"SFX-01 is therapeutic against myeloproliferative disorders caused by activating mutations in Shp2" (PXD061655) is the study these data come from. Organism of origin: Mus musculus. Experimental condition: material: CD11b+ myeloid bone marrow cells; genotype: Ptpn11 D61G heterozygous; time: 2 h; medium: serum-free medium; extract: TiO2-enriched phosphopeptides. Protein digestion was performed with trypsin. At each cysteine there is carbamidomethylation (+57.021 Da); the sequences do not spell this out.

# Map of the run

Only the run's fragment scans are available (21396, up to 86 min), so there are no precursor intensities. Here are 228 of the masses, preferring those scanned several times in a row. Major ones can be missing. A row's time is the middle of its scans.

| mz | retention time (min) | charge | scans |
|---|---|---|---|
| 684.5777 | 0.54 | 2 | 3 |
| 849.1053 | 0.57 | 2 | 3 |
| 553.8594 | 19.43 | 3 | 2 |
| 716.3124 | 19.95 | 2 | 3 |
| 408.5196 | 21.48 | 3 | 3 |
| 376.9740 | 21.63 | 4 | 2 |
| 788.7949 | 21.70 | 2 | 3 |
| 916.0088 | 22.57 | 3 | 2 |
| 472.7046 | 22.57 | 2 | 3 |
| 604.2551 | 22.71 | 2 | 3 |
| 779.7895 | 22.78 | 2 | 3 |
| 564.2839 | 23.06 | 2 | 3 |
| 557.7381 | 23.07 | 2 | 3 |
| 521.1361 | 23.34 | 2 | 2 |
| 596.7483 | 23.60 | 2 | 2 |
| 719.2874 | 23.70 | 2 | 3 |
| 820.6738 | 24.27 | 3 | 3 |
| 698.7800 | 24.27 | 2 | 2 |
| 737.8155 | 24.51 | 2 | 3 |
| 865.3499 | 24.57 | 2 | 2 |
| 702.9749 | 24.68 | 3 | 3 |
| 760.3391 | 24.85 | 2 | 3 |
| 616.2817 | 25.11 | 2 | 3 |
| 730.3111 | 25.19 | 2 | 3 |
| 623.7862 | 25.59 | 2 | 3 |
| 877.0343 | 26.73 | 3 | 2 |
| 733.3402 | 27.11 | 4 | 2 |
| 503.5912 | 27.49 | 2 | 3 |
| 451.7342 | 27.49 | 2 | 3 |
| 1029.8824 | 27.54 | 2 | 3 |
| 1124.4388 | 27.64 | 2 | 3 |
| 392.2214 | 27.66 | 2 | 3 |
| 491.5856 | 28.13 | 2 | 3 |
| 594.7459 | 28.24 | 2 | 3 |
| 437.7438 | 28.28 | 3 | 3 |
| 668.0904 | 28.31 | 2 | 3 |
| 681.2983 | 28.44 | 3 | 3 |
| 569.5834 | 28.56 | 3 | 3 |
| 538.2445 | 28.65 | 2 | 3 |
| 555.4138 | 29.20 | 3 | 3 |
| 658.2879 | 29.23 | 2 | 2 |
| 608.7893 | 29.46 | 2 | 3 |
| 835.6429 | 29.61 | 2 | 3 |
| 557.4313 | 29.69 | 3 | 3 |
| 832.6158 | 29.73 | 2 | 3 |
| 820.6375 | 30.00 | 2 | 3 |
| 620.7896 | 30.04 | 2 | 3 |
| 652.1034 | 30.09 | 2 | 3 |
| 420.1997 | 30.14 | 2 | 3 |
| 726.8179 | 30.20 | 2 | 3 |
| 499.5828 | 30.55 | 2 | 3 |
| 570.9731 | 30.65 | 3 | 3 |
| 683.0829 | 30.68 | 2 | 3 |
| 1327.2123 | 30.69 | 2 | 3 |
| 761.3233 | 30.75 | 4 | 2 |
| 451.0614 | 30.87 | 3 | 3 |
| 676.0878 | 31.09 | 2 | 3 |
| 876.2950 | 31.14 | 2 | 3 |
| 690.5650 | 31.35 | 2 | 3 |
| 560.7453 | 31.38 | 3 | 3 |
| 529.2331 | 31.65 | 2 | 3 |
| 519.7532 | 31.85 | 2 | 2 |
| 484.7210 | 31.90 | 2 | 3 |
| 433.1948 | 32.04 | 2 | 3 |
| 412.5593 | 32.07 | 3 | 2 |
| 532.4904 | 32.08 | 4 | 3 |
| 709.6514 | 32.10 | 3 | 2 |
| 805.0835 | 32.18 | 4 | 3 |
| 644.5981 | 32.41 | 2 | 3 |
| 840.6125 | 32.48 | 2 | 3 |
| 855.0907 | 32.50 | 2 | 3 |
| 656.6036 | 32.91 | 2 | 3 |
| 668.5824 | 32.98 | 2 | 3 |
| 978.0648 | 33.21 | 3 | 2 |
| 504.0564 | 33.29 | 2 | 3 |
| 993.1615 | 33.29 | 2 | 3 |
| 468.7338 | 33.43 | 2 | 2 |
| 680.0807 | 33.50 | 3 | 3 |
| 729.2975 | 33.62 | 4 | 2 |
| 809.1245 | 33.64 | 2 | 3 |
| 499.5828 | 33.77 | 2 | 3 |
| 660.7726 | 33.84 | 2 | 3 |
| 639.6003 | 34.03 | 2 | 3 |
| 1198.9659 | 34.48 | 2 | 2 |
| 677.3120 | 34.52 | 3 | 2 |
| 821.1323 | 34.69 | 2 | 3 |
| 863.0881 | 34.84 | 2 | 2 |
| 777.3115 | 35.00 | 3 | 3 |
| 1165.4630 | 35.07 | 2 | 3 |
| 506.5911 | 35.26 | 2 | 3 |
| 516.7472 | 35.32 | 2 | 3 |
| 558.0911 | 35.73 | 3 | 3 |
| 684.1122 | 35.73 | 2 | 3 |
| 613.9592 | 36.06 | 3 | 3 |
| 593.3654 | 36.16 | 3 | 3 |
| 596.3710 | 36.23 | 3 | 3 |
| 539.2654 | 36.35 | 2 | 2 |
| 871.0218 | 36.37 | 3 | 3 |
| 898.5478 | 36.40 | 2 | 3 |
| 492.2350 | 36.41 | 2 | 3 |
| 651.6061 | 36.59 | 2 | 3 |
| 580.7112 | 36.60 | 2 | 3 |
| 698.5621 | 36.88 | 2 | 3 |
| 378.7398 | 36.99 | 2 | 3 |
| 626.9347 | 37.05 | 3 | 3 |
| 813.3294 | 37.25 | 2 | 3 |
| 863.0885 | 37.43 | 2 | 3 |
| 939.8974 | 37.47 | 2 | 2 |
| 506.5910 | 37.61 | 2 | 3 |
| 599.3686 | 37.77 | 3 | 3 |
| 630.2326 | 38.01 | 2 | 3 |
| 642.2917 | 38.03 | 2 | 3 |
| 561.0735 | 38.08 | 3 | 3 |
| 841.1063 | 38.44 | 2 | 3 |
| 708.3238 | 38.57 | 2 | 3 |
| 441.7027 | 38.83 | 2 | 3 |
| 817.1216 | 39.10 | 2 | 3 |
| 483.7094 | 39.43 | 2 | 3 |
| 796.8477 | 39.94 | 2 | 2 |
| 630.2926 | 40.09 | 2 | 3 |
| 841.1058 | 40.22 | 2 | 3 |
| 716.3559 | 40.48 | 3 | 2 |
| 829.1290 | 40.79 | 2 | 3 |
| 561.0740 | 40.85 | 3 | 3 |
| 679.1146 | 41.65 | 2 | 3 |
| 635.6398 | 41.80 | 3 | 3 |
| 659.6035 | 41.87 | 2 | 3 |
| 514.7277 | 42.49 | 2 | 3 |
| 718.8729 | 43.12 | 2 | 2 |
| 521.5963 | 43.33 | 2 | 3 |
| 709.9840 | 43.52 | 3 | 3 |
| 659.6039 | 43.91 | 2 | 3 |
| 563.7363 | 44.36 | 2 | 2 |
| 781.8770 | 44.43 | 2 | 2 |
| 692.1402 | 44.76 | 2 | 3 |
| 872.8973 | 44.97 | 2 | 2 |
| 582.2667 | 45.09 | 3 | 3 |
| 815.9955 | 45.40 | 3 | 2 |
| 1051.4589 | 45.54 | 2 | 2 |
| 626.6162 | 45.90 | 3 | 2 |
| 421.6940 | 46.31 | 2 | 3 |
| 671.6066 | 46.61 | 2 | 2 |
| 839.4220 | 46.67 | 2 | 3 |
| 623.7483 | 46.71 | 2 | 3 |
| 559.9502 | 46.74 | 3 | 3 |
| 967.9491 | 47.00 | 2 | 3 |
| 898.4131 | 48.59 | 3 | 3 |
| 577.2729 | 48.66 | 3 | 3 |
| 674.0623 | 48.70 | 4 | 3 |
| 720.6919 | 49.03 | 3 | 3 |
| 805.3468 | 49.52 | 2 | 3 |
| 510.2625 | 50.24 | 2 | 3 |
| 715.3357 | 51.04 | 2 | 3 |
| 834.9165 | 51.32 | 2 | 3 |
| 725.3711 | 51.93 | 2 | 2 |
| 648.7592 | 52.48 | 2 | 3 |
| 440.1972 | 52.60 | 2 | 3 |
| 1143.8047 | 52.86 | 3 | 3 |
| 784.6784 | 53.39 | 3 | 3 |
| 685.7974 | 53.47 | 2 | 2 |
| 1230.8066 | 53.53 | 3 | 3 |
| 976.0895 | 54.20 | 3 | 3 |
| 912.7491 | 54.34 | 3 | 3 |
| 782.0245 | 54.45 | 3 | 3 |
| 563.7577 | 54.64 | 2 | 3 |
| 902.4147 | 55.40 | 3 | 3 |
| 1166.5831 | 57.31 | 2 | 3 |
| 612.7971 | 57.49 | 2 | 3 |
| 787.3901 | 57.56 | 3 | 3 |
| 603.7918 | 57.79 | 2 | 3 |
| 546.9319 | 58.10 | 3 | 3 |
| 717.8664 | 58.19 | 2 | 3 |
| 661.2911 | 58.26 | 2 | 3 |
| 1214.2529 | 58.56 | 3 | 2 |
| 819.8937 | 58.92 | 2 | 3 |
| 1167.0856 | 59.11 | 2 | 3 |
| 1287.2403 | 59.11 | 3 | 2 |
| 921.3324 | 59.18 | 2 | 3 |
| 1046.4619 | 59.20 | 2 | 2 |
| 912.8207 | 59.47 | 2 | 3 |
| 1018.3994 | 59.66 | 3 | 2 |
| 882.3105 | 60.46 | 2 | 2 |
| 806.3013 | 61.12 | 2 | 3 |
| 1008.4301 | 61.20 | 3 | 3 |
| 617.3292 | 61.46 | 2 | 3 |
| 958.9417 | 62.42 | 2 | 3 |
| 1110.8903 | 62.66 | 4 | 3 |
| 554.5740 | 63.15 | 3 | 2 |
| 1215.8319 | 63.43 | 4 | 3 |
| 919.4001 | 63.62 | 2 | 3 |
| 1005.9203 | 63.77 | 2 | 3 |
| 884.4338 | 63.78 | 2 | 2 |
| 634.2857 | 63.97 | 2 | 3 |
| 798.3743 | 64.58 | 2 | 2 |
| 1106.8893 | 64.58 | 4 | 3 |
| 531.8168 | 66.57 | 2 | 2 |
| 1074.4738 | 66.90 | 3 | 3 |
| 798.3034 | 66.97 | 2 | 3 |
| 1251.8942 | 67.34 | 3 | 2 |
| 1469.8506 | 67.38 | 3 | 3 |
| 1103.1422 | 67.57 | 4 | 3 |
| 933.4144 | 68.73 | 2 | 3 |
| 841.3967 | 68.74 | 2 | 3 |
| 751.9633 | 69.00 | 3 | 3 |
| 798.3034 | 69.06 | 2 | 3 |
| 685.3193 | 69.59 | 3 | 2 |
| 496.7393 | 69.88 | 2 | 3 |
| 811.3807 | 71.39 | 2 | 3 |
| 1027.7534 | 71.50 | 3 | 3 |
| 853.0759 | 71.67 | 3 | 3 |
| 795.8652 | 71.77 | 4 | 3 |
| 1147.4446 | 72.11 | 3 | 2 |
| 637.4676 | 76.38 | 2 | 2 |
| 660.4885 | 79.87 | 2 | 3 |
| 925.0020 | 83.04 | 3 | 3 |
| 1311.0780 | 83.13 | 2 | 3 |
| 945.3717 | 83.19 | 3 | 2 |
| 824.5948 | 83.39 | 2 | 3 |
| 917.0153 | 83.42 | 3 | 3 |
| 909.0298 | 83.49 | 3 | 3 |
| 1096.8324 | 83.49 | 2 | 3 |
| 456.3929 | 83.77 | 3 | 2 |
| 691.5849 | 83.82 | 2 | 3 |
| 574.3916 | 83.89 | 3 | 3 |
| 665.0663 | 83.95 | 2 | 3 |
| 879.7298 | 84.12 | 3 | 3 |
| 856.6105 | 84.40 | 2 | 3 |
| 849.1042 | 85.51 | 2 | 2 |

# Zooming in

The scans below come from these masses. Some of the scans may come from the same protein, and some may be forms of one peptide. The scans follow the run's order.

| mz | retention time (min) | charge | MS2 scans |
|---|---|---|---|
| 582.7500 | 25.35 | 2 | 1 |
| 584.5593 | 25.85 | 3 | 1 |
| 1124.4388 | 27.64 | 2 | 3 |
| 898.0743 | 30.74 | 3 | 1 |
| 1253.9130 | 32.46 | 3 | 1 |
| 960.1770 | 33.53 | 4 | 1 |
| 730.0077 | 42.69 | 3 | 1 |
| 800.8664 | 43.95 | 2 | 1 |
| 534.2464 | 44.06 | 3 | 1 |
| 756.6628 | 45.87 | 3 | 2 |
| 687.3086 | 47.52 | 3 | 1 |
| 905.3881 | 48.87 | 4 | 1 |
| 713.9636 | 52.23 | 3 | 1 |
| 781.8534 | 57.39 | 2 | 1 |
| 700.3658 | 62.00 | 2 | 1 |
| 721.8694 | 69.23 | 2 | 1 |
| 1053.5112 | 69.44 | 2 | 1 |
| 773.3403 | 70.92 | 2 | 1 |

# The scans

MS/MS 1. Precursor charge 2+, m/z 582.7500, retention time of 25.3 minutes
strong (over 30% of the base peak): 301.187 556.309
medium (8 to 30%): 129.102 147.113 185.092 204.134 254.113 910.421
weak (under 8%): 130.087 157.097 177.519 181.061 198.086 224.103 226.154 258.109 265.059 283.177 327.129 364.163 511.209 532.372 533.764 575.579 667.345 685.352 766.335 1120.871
Match: SPS[+79.9663]QEPSAPGK
Match confidence: probable
Alternative assignments: S[+79.9663]PSQEPSAPGK (outside chance)
Source protein: Eukaryotic translation initiation factor 3 subunit B (Eif3b, Q8JZQ9)
Fragment ions for the leading candidate:
y3 301.187
y6 556.309
b3-H3PO4 254.113
y2 204.134
b2 185.092
y1-H2O 129.102
y1 147.113
y7 685.352
y3-H2O 283.177
prec-H3PO4++ 533.764
a2 157.097
y1-NH3 130.087
y7-H2O 667.345
b8-H3PO4 766.335
internal QE 258.109
internal PS[+79.9663] 265.059

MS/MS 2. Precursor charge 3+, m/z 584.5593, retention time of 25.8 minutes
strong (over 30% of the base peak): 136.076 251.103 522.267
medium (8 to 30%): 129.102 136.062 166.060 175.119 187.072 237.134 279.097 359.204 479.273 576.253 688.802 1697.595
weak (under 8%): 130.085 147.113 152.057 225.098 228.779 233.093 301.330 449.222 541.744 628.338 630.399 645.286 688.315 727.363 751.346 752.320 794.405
Match: DYSHS[+79.9663]SSRDDYPSR
Match confidence: probable
Alternative assignments: DYSHSS[+79.9663]SRDDYPSR (outside chance)
Source protein: RNA binding motif protein, X-linked-like-1 (Rbmxl1, Q91VM5)
Fragment ions for the leading candidate:
a2 251.103
y4 522.267
imm. Y 136.076
y1 175.119
y10-H3PO4++ 576.253
b2 279.097
y3 359.204
y9++ 541.744
internal SH 225.098
y6 752.320

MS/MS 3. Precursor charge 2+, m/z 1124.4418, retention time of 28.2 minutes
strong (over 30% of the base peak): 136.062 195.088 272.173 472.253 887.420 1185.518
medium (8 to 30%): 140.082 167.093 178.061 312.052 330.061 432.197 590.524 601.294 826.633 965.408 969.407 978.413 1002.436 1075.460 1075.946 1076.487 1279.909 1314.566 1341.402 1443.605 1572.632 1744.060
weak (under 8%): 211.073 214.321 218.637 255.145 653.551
Match: GHPSAGAEEEGGS[+79.9663]DGSAAEAEPR
Match confidence: probable
Alternative assignments: none
Source protein: Eukaryotic translation initiation factor 3 subunit B (Eif3b, Q8JZQ9)
Fragment ions:
y2 272.173
b2 195.088
y9 887.420
y13-H3PO4 1185.518
y4 472.253
prec-H3PO4++ 1075.460
y21-H3PO4++ 978.413
a2 167.093
y16-H3PO4 1572.632
y15-H3PO4 1443.605
y14-H3PO4 1314.566
y5 601.294
y10 1002.436
b5-H2O 432.197
b10 965.408
y2-NH3 255.145

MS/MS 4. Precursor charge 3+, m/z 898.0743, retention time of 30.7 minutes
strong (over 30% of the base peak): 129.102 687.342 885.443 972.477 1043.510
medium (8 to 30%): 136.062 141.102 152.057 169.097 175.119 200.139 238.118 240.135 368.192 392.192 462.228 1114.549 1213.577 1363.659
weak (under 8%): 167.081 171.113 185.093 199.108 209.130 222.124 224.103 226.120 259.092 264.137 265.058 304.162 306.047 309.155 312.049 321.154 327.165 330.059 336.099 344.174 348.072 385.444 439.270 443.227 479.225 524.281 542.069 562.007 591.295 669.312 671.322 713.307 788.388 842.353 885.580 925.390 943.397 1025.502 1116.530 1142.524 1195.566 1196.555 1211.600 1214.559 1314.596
Match: AKPAAQSEEETATS[+79.9663]PAASPTPQSAER
Match confidence: probable
Alternative assignments: none
Source protein: Eukaryotic translation initiation factor 3 subunit B (Eif3b, Q8JZQ9)
Fragment ions:
y8 885.443
y9 972.477
y6 687.342
y10 1043.510
b2 200.139
internal PA 169.097
y4 462.228
y1 175.119
y11 1114.549
internal PAA 240.135
internal PAAQ 368.192
internal PA-CO 141.102
b12 1213.577
internal TPQ-H2O 309.155
y7 788.388
y12 1211.600
y6++ 344.174
internal PT-CO 171.113
b11 1142.524
internal PT 199.108
y10-H2O 1025.502
y8++ 443.227
internal TPQ 327.165
internal EE 259.092
b12-H2O 1195.566
b12-NH3 1196.555
internal SP-H2O 167.081
y2 304.162
b5 439.270
internal SP 185.093
internal PQ 226.120
internal S[+79.9663]P 265.058

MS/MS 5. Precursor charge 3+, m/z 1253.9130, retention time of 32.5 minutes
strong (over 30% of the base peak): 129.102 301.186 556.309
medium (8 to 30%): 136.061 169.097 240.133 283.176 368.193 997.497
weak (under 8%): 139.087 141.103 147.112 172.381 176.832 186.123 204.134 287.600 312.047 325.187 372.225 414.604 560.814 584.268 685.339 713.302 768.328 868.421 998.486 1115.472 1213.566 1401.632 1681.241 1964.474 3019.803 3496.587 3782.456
Match: AKPAAQSEEETATSPAASPTPQSAERS[+79.9663]PSQEPSAPGK selected as M+2
Match confidence: uncertain
Alternative assignments: AKPAAQSEEETATSPAAS[+79.9663]PTPQSAERSPSQEPSAPGK selected as M+2 (outside chance); AKPAAQSEEETATSPAASPT[+79.9663]PQSAERSPSQEPSAPGK selected as M+2 (outside chance); AKPAAQSEEETATSPAASPTPQS[+79.9663]AERSPSQEPSAPGK selected as M+2 (outside chance)
Source protein: Eukaryotic translation initiation factor 3 subunit B (Eif3b, Q8JZQ9), if the peptide is right
Fragment ions for the leading candidate:
y3 301.186
y6 556.309
y1-H2O 129.102
internal PA 169.097
y10 997.497
internal PAA 240.133
internal PAAQ 368.193
y3-H2O 283.176
y2 204.134
y1 147.112
b12 1213.566
y4 372.225
internal PA-CO 141.103
internal PAAQSE 584.268
y2-H2O 186.123

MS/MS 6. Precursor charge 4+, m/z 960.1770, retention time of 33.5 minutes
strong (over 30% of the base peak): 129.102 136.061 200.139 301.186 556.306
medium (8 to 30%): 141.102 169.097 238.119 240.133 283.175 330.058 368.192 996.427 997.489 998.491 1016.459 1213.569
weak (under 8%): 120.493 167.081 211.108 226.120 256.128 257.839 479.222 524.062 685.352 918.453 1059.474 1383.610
Match: AKPAAQSEEETATS[+79.9663]PAASPTPQSAERS[+79.9663]PSQEPSAPGK
Match confidence: outside chance
Alternative assignments: AKPAAQSEEETATS[+79.9663]PAASPT[+79.9663]PQSAERSPSQEPSAPGK (outside chance); AKPAAQSEEETATS[+79.9663]PAAS[+79.9663]PTPQSAERSPSQEPSAPGK (outside chance); AKPAAQSEEETATSPAAS[+79.9663]PTPQSAERS[+79.9663]PSQEPSAPGK (outside chance)
Source protein: Eukaryotic translation initiation factor 3 subunit B (Eif3b, Q8JZQ9), if the peptide is right
Fragment ions for the leading candidate:
y1-H2O 129.102
y3 301.186
y6 556.306
b2 200.139
internal PA 169.097
b12 1213.569
internal PA-CO 141.102
y3-H2O 283.175
y10 13C 998.491
y10 997.489
internal PAAQ 368.192
internal PAA 240.133
internal ASP-H2O 238.119
y20++ 1059.474
y7 685.352
internal PQ 226.120
internal ASP 256.128
y18-H3PO4++ 918.453

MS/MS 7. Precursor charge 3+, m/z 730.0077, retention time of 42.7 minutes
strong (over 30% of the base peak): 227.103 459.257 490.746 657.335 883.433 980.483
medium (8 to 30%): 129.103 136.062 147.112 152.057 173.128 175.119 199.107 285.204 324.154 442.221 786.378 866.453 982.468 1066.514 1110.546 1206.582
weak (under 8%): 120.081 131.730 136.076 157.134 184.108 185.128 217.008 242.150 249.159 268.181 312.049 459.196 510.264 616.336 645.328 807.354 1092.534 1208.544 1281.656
Match: KRPTSASSS[+79.9663]PEPPEFSTFR
Match confidence: uncertain
Alternative assignments: KRPTS[+79.9663]ASSSPEPPEFSTFR (outside chance); KRPTSAS[+79.9663]SSPEPPEFSTFR (outside chance); KRPTSASS[+79.9663]SPEPPEFSTFR (outside chance)
Source protein: Protein HIDE1 (Hide1, Q75VT8)
Fragment ions for the leading candidate:
y8 980.483
y7 883.433
y8++ 490.746
internal PE 227.103
y5 657.335
b11-H3PO4 1110.546
internal PEP 324.154
y6 786.378
internal PT 199.107
y1 175.119
y7++ 442.221
y10 1206.582
b2 285.204
b11 1208.544
y4 510.264
imm. F 120.081
b2-NH3 268.181

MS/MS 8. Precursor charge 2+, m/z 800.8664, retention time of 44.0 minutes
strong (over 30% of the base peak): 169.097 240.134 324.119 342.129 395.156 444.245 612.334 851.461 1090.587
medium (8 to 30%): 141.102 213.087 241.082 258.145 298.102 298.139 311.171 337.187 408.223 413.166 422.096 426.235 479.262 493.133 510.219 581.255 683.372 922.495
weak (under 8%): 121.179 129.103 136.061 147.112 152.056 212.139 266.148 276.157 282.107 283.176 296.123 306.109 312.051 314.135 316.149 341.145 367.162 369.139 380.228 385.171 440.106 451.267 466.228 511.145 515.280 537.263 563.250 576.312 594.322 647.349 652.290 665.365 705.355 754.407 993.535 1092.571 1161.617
Match: [+42.0106]-S[+79.9663]ETAPAAPAAPAPAEK
Match confidence: probable
Alternative assignments: none
Source protein: Histone H1.4 (H1-4, P43274)
Fragment ions:
y9 851.461
y6 612.334
internal APA 240.134
y4 444.245
y12 1090.587
internal AP 169.097
b3-H3PO4 342.129
b4-H3PO4 413.166
b2-H3PO4 241.082
internal PAAPA 408.223
y7 683.372
y10 922.495
internal AP-CO 141.102
internal PAAPAA 479.262
internal PAAP 337.187
b3-H2O 422.096
b4-H2O 493.133
internal APAA 311.171
y9++ 426.235
b6-H3PO4 581.255
internal PAE 298.139
b5-H3PO4 510.219
y2-H2O 258.145
y8 754.407
b7-H3PO4 652.290
internal PAPAE 466.228
b3 440.106
y11 993.535
y1 147.112
y5 515.280
b4 511.145
y2 276.157
y1-H2O 129.103
internal PAP 266.148
y7-H2O 665.365
y6-H2O 594.322
y13 1161.617

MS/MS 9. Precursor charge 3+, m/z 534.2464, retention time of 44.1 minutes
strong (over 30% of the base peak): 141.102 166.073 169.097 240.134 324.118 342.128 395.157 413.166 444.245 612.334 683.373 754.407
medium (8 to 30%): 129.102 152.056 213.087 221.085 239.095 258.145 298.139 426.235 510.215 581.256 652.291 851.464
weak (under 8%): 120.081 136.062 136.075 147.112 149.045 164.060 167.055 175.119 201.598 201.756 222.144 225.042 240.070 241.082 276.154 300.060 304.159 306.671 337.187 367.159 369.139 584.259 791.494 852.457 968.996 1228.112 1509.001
Same neutral mass as scan 8, at another charge and at about the same time. Shared peaks include scan 8's y1, y2, y4, y6, y7, y8, y9 and y9++.
Match: [+42.0106]-S[+79.9663]ETAPAAPAAPAPAEK
Match confidence: favoured
Alternative assignments: [+42.0106]-SET[+79.9663]APAAPAAPAPAEK (outside chance)
Source protein: Histone H1.4 (H1-4, P43274)
Fragment ions for the leading candidate:
internal AP 169.097
y4 444.245
y6 612.334
internal APA 240.134
internal AP-CO 141.102
b4-H3PO4 413.166
y7 683.373
b3-H3PO4 342.128
y8 754.407
b7-H3PO4 652.291
b6-H3PO4 581.256
internal PAE 298.139
y1-H2O 129.102
y9 851.464
y9++ 426.235
b5-H3PO4 510.215
y5++ 258.145
b2-H3PO4 241.082
y6++ 306.671
internal PAAP 337.187
y2 276.154
y1 147.112

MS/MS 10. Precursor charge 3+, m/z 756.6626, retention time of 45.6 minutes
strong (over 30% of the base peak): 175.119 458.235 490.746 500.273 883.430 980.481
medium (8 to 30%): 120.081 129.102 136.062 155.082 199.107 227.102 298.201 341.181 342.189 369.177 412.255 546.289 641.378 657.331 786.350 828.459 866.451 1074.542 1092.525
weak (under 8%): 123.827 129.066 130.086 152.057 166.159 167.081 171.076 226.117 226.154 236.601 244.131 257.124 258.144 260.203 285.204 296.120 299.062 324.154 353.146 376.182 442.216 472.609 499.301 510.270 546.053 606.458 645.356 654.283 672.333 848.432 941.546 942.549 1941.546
Match: KRPTSASS[+79.9663]S[+79.9663]PEPPEFSTFR
Match confidence: uncertain
Alternative assignments: KRPTSAS[+79.9663]SS[+79.9663]PEPPEFSTFR (outside chance); KRPTSAS[+79.9663]S[+79.9663]SPEPPEFSTFR (outside chance)
Source protein: Protein HIDE1 (Hide1, Q75VT8), if the peptide is right
Fragment ions for the leading candidate:
y8 980.481
y8++ 490.746
y7 883.430
y1 175.119
y5 657.331
b6 641.378
imm. F 120.081
b2 285.204
y7++ 442.216
internal PEP 324.154
y4 510.270

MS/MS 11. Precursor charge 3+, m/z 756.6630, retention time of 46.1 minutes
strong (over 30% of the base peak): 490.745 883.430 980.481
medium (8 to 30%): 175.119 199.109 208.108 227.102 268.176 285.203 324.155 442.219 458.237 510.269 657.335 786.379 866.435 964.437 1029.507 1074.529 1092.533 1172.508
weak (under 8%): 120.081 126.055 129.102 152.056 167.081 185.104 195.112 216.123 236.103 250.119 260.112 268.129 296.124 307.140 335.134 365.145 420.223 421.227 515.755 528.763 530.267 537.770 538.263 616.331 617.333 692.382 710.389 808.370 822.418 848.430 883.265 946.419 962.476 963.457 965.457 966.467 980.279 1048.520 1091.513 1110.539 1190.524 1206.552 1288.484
Match: KRPTS[+79.9663]ASSS[+79.9663]PEPPEFSTFR
Match confidence: outside chance
Alternative assignments: KRPTSAS[+79.9663]SS[+79.9663]PEPPEFSTFR (outside chance); KRPT[+79.9663]SASSS[+79.9663]PEPPEFSTFR (outside chance); KRPTS[+79.9663]ASS[+79.9663]SPEPPEFSTFR (outside chance)
Source protein: Protein HIDE1 (Hide1, Q75VT8), if the peptide is right
Fragment ions for the leading candidate:
y8 980.481
y8++ 490.745
y7 883.430
y5 657.335
internal PE 227.102
y7++ 442.219
b2 285.203
y6 786.379
b2-NH3 268.176
y1 175.119
internal PT 199.109
y4 510.269
internal PEP 324.155
b7-H3PO4 710.389
y9-H2O 1091.513
imm. F 120.081
b11-H3PO4 1190.524
b7 808.370
internal PP 195.112
y8-NH3 963.457
y8-H2O 962.476

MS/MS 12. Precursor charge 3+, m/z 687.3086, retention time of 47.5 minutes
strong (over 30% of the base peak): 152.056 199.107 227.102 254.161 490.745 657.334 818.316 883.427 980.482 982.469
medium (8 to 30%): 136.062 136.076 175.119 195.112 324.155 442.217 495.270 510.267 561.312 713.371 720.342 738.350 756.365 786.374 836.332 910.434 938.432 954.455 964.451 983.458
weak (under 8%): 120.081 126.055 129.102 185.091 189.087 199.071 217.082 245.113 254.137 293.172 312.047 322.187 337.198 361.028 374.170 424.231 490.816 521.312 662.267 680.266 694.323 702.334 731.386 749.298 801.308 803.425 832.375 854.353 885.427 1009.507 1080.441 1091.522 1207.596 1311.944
Match: RPTS[+79.9663]ASSSPEPPEFSTFR
Match confidence: uncertain
Alternative assignments: RPT[+79.9663]SASSSPEPPEFSTFR (uncertain)
Source protein: Protein HIDE1 (Hide1, Q75VT8)
Fragment ions for the leading candidate:
y7 883.427
y8 980.482
y8++ 490.745
b2 254.161
internal PE 227.102
y5 657.334
internal PT 199.107
y6 786.374
y7++ 442.217
y1 175.119
b8-H2O 836.332
internal PEP 324.155
internal PP 195.112
y4 510.267
b8-H3PO4 756.365
b5-H3PO4 495.270
b3-H2O 337.198
imm. F 120.081
b4-H3PO4 424.231
internal SP 185.091
y9-H2O 1091.522
b6-H2O 662.267
b10 1080.441
b7-H2O 749.298
internal ST 189.087
internal PEF 374.170
y2 322.187

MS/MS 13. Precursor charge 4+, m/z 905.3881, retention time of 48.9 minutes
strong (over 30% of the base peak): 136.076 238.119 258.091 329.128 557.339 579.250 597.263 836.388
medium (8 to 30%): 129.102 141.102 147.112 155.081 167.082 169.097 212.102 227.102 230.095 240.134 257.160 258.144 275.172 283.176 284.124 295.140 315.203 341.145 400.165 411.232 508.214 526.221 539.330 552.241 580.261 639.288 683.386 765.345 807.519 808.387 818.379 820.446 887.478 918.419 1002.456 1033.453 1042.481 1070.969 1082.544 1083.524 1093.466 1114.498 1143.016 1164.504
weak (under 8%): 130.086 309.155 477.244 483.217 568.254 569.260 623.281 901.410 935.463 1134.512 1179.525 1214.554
Match: unidentified

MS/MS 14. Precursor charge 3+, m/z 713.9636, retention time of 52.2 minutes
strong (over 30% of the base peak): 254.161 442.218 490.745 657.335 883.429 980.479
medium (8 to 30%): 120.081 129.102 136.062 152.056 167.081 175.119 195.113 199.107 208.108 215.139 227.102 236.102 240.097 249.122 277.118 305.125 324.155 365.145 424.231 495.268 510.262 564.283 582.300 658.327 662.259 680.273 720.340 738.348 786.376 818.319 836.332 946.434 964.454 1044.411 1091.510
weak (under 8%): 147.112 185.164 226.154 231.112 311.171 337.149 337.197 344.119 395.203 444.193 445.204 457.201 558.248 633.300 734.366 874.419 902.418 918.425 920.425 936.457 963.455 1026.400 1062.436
Match: RPTS[+79.9663]ASSS[+79.9663]PEPPEFSTFR
Match confidence: uncertain
Alternative assignments: RPT[+79.9663]SASSS[+79.9663]PEPPEFSTFR (outside chance); RPTS[+79.9663]ASS[+79.9663]SPEPPEFSTFR (outside chance); RPT[+79.9663]SASS[+79.9663]SPEPPEFSTFR (outside chance)
Source protein: Protein HIDE1 (Hide1, Q75VT8)
Fragment ions for the leading candidate:
b2 254.161
y8 980.479
y8++ 490.745
y7 883.429
y5 657.335
y7++ 442.218
internal PE 227.102
internal PT 199.107
b5-H3PO4 495.268
y6 786.376
y1 175.119
b6-H2O 662.259
internal PP 195.113
internal TF 249.122
y4 510.262
imm. F 120.081
internal PEP 324.155
internal EF 277.118
b6 680.273
b6-H3PO4 582.300
b8-H3PO4 836.332
b4-H3PO4 424.231
y9-H2O 1091.510
y8-NH3 963.455
b3-H2O 337.197
internal TF-H2O 231.112

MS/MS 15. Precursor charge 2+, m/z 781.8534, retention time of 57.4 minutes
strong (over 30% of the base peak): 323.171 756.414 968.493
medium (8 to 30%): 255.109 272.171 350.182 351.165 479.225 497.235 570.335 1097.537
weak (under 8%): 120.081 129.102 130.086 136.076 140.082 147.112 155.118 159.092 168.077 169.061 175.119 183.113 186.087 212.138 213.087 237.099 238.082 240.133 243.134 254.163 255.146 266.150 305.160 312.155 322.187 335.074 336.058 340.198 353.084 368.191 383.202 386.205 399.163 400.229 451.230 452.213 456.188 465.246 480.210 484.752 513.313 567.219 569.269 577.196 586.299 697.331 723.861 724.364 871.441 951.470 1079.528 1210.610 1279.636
Match: QGS[+79.9663]LEPDWGLQPR
Match confidence: secure
Alternative assignments: none
Source protein: Transmembrane protein C16orf54 homolog (Q8C708)
Fragment ions:
y8 968.493
y6 756.414
y2 272.171
y5 570.335
b3-H3PO4 255.109
y9 1097.537
b5-H3PO4 497.235
b4-H3PO4 368.191
y3 400.229
b2-H2O 168.077
b3-NH3 336.058
y7 871.441
internal PD 213.087
y1 175.119
y2-NH3 255.146
b2 186.087
b5-H2O 577.196
y8++ 484.752
y10 1210.610
b2-NH3 169.061
b3 353.084
y11-H3PO4 1279.636
y9-H2O 1079.528
internal PDWGLQ 697.331
y4 513.313
b3-H2O 335.074
imm. W 159.092
internal PDW 399.163
internal LE 243.134
y8-NH3 951.470
y3-NH3 383.202
internal PDWG 456.188
internal PDWGL 569.269
y2-H2O 254.163

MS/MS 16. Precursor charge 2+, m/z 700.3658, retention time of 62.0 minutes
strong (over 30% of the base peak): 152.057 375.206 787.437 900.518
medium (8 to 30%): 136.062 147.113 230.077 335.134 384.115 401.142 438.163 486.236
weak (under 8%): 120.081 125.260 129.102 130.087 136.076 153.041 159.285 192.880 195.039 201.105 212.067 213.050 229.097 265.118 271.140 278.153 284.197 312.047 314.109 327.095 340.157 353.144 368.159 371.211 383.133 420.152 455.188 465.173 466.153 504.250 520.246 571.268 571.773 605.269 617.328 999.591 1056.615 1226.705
Match: DNNGVIGLLEPMK
Match confidence: secure
Alternative assignments: none
Source protein: Regulator of chromosome condensation (Rcc1, Q8VE37)
Fragment ions:
y3 375.206
y8 900.518
y7 787.437
b4 401.142
b2 230.077
b4-NH3 384.115
y4-H2O 486.236
y1 147.113
y5 617.328
y4 504.250
y2 278.153
internal NGV 271.140
internal IGL 284.197
y10 1056.615
y1-H2O 129.102
y9 999.591
b2-NH3 213.050
b3-NH3 327.095
b2-H2O 212.067
b4-H2O 383.133
y1-NH3 130.087

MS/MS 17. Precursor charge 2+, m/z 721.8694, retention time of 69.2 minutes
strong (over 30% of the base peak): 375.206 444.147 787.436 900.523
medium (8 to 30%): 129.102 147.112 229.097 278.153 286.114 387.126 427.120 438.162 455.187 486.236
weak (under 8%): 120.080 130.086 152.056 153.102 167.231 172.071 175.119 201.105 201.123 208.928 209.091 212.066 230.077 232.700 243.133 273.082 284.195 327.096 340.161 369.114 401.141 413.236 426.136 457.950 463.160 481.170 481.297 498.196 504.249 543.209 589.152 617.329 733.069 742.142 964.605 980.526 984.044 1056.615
Against scan 16, the neutral mass is about 43.01 Da heavier. Shared peaks include that scan's y1, y2, y3, y4, y5, y7, y8 and y10. Moved by the same mass: that scan's b2 to 273.082, b4 to 444.147.
Match: [+43.0058]-DNNGVIGLLEPMK
Match confidence: favoured
Alternative assignments: none
Source protein: Regulator of chromosome condensation (Rcc1, Q8VE37), if the peptide is right
Fragment ions:
y3 375.206
b4 444.147
y8 900.523
y7 787.436
y4-H2O 486.236
y1 147.112
y1-H2O 129.102
y2 278.153
b4-NH3 427.120
internal NNG 286.114
b3 387.126
y5 617.329
b5 543.209
b4-H2O 426.136
y4 504.249
internal LE 243.133
internal IGL 284.195
internal GLLE 413.236
y1-NH3 130.086
b2 273.082
y10 1056.615
internal NG 172.071
b3-H2O 369.114

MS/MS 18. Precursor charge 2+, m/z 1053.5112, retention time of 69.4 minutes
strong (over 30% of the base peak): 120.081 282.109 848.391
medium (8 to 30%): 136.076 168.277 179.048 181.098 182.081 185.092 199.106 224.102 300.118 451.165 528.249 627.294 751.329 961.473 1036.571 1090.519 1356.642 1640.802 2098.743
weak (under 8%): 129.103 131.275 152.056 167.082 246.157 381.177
Match: no confident match

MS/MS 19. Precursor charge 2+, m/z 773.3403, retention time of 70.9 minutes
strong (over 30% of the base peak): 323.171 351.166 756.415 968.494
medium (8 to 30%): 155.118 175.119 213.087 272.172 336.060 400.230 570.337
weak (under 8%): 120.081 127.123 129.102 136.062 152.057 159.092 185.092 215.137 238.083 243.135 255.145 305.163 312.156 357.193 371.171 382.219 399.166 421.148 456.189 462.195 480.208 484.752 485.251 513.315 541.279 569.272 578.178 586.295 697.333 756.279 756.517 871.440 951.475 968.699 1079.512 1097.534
Against scan 15, the neutral mass is about 17.03 Da lighter. Recurring here: that scan's y3, y4, y5, y6, y7, y8, y8++ and y9. Moved by the same mass: that scan's b3 to 336.060.
Match: [-17.0265]-QGS[+79.9663]LEPDWGLQPR
Match confidence: secure
Alternative assignments: none
Source protein: Transmembrane protein C16orf54 homolog (Q8C708)
Fragment ions:
y8 968.494
y6 756.415
b4-H3PO4 351.166
y2 272.172
y5 570.337
y3 400.230
b3 336.060
internal PD 213.087
y1 175.119
y2-NH3 255.145
internal PDWGLQ 697.333
b5-H3PO4 480.208
imm. W 159.092
b3-H3PO4 238.083
internal PDW 399.166
y7 871.440
internal LE 243.135
internal PDWG 456.189
y9 1097.534
y8-NH3 951.475
internal PDWGL 569.272
internal PD-CO 185.092
y4 513.315
internal WGLQ 485.251
y8++ 484.752
y3-H2O 382.219
internal WGL 357.193
internal LE-CO 215.137

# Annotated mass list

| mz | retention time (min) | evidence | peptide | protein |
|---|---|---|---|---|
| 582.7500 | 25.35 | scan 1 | SPS[+79.9663]QEPSAPGK (site uncertain) | Eif3b |
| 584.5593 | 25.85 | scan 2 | DYSHS[+79.9663]SSRDDYPSR (site uncertain) | Rbmxl1 |
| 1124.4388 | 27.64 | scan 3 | GHPSAGAEEEGGS[+79.9663]DGSAAEAEPR | Eif3b |
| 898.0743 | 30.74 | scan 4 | AKPAAQSEEETATS[+79.9663]PAASPTPQSAER | Eif3b |
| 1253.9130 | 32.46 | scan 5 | AKPAAQSEEETATSPAASPTPQSAERS[+79.9663]PSQEPSAPGK selected as M+2 (only a guess) | Eif3b, if the peptide is right |
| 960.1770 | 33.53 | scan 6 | AKPAAQSEEETATS[+79.9663]PAASPTPQSAERS[+79.9663]PSQEPSAPGK (only a guess) | Eif3b, if the peptide is right |
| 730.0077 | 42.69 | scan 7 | KRPTSASSS[+79.9663]PEPPEFSTFR (site uncertain) | Hide1 |
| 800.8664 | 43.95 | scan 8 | [+42.0106]-S[+79.9663]ETAPAAPAAPAPAEK | H1-4 |
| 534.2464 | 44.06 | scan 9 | [+42.0106]-S[+79.9663]ETAPAAPAAPAPAEK (site uncertain) | H1-4 |
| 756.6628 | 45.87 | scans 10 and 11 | KRPTSASS[+79.9663]S[+79.9663]PEPPEFSTFR (only a guess) | Hide1, if the peptide is right |
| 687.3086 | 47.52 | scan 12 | RPTS[+79.9663]ASSSPEPPEFSTFR (site uncertain) | Hide1 |
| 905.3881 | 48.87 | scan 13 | not assigned | - |
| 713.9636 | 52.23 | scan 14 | RPTS[+79.9663]ASSS[+79.9663]PEPPEFSTFR (site uncertain) | Hide1 |
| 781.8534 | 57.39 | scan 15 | QGS[+79.9663]LEPDWGLQPR | Transmembrane protein C16orf54 homolog (Q8C708) |
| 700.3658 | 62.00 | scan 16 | DNNGVIGLLEPMK | Rcc1 |
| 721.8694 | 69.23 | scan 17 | [+43.0058]-DNNGVIGLLEPMK (uncertain) | Rcc1, if the peptide is right |
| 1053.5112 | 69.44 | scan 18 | not assigned | - |
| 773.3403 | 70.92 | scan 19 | [-17.0265]-QGS[+79.9663]LEPDWGLQPR | Transmembrane protein C16orf54 homolog (Q8C708) |

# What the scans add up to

- Scans 1, 3 and 4: 3 peptides of Eukaryotic translation initiation factor 3 subunit B (Eif3b, Q8JZQ9). These scans cover residues 62-98 and 108-130 of its 803 residues. Scans 5 and 6 may belong here too.
- Scans 7, 12 and 14: 2 peptides of Protein HIDE1 (Hide1, Q75VT8). These scans cover residues 201-219 of its 222 residues. Scans 10 and 11 may belong here too.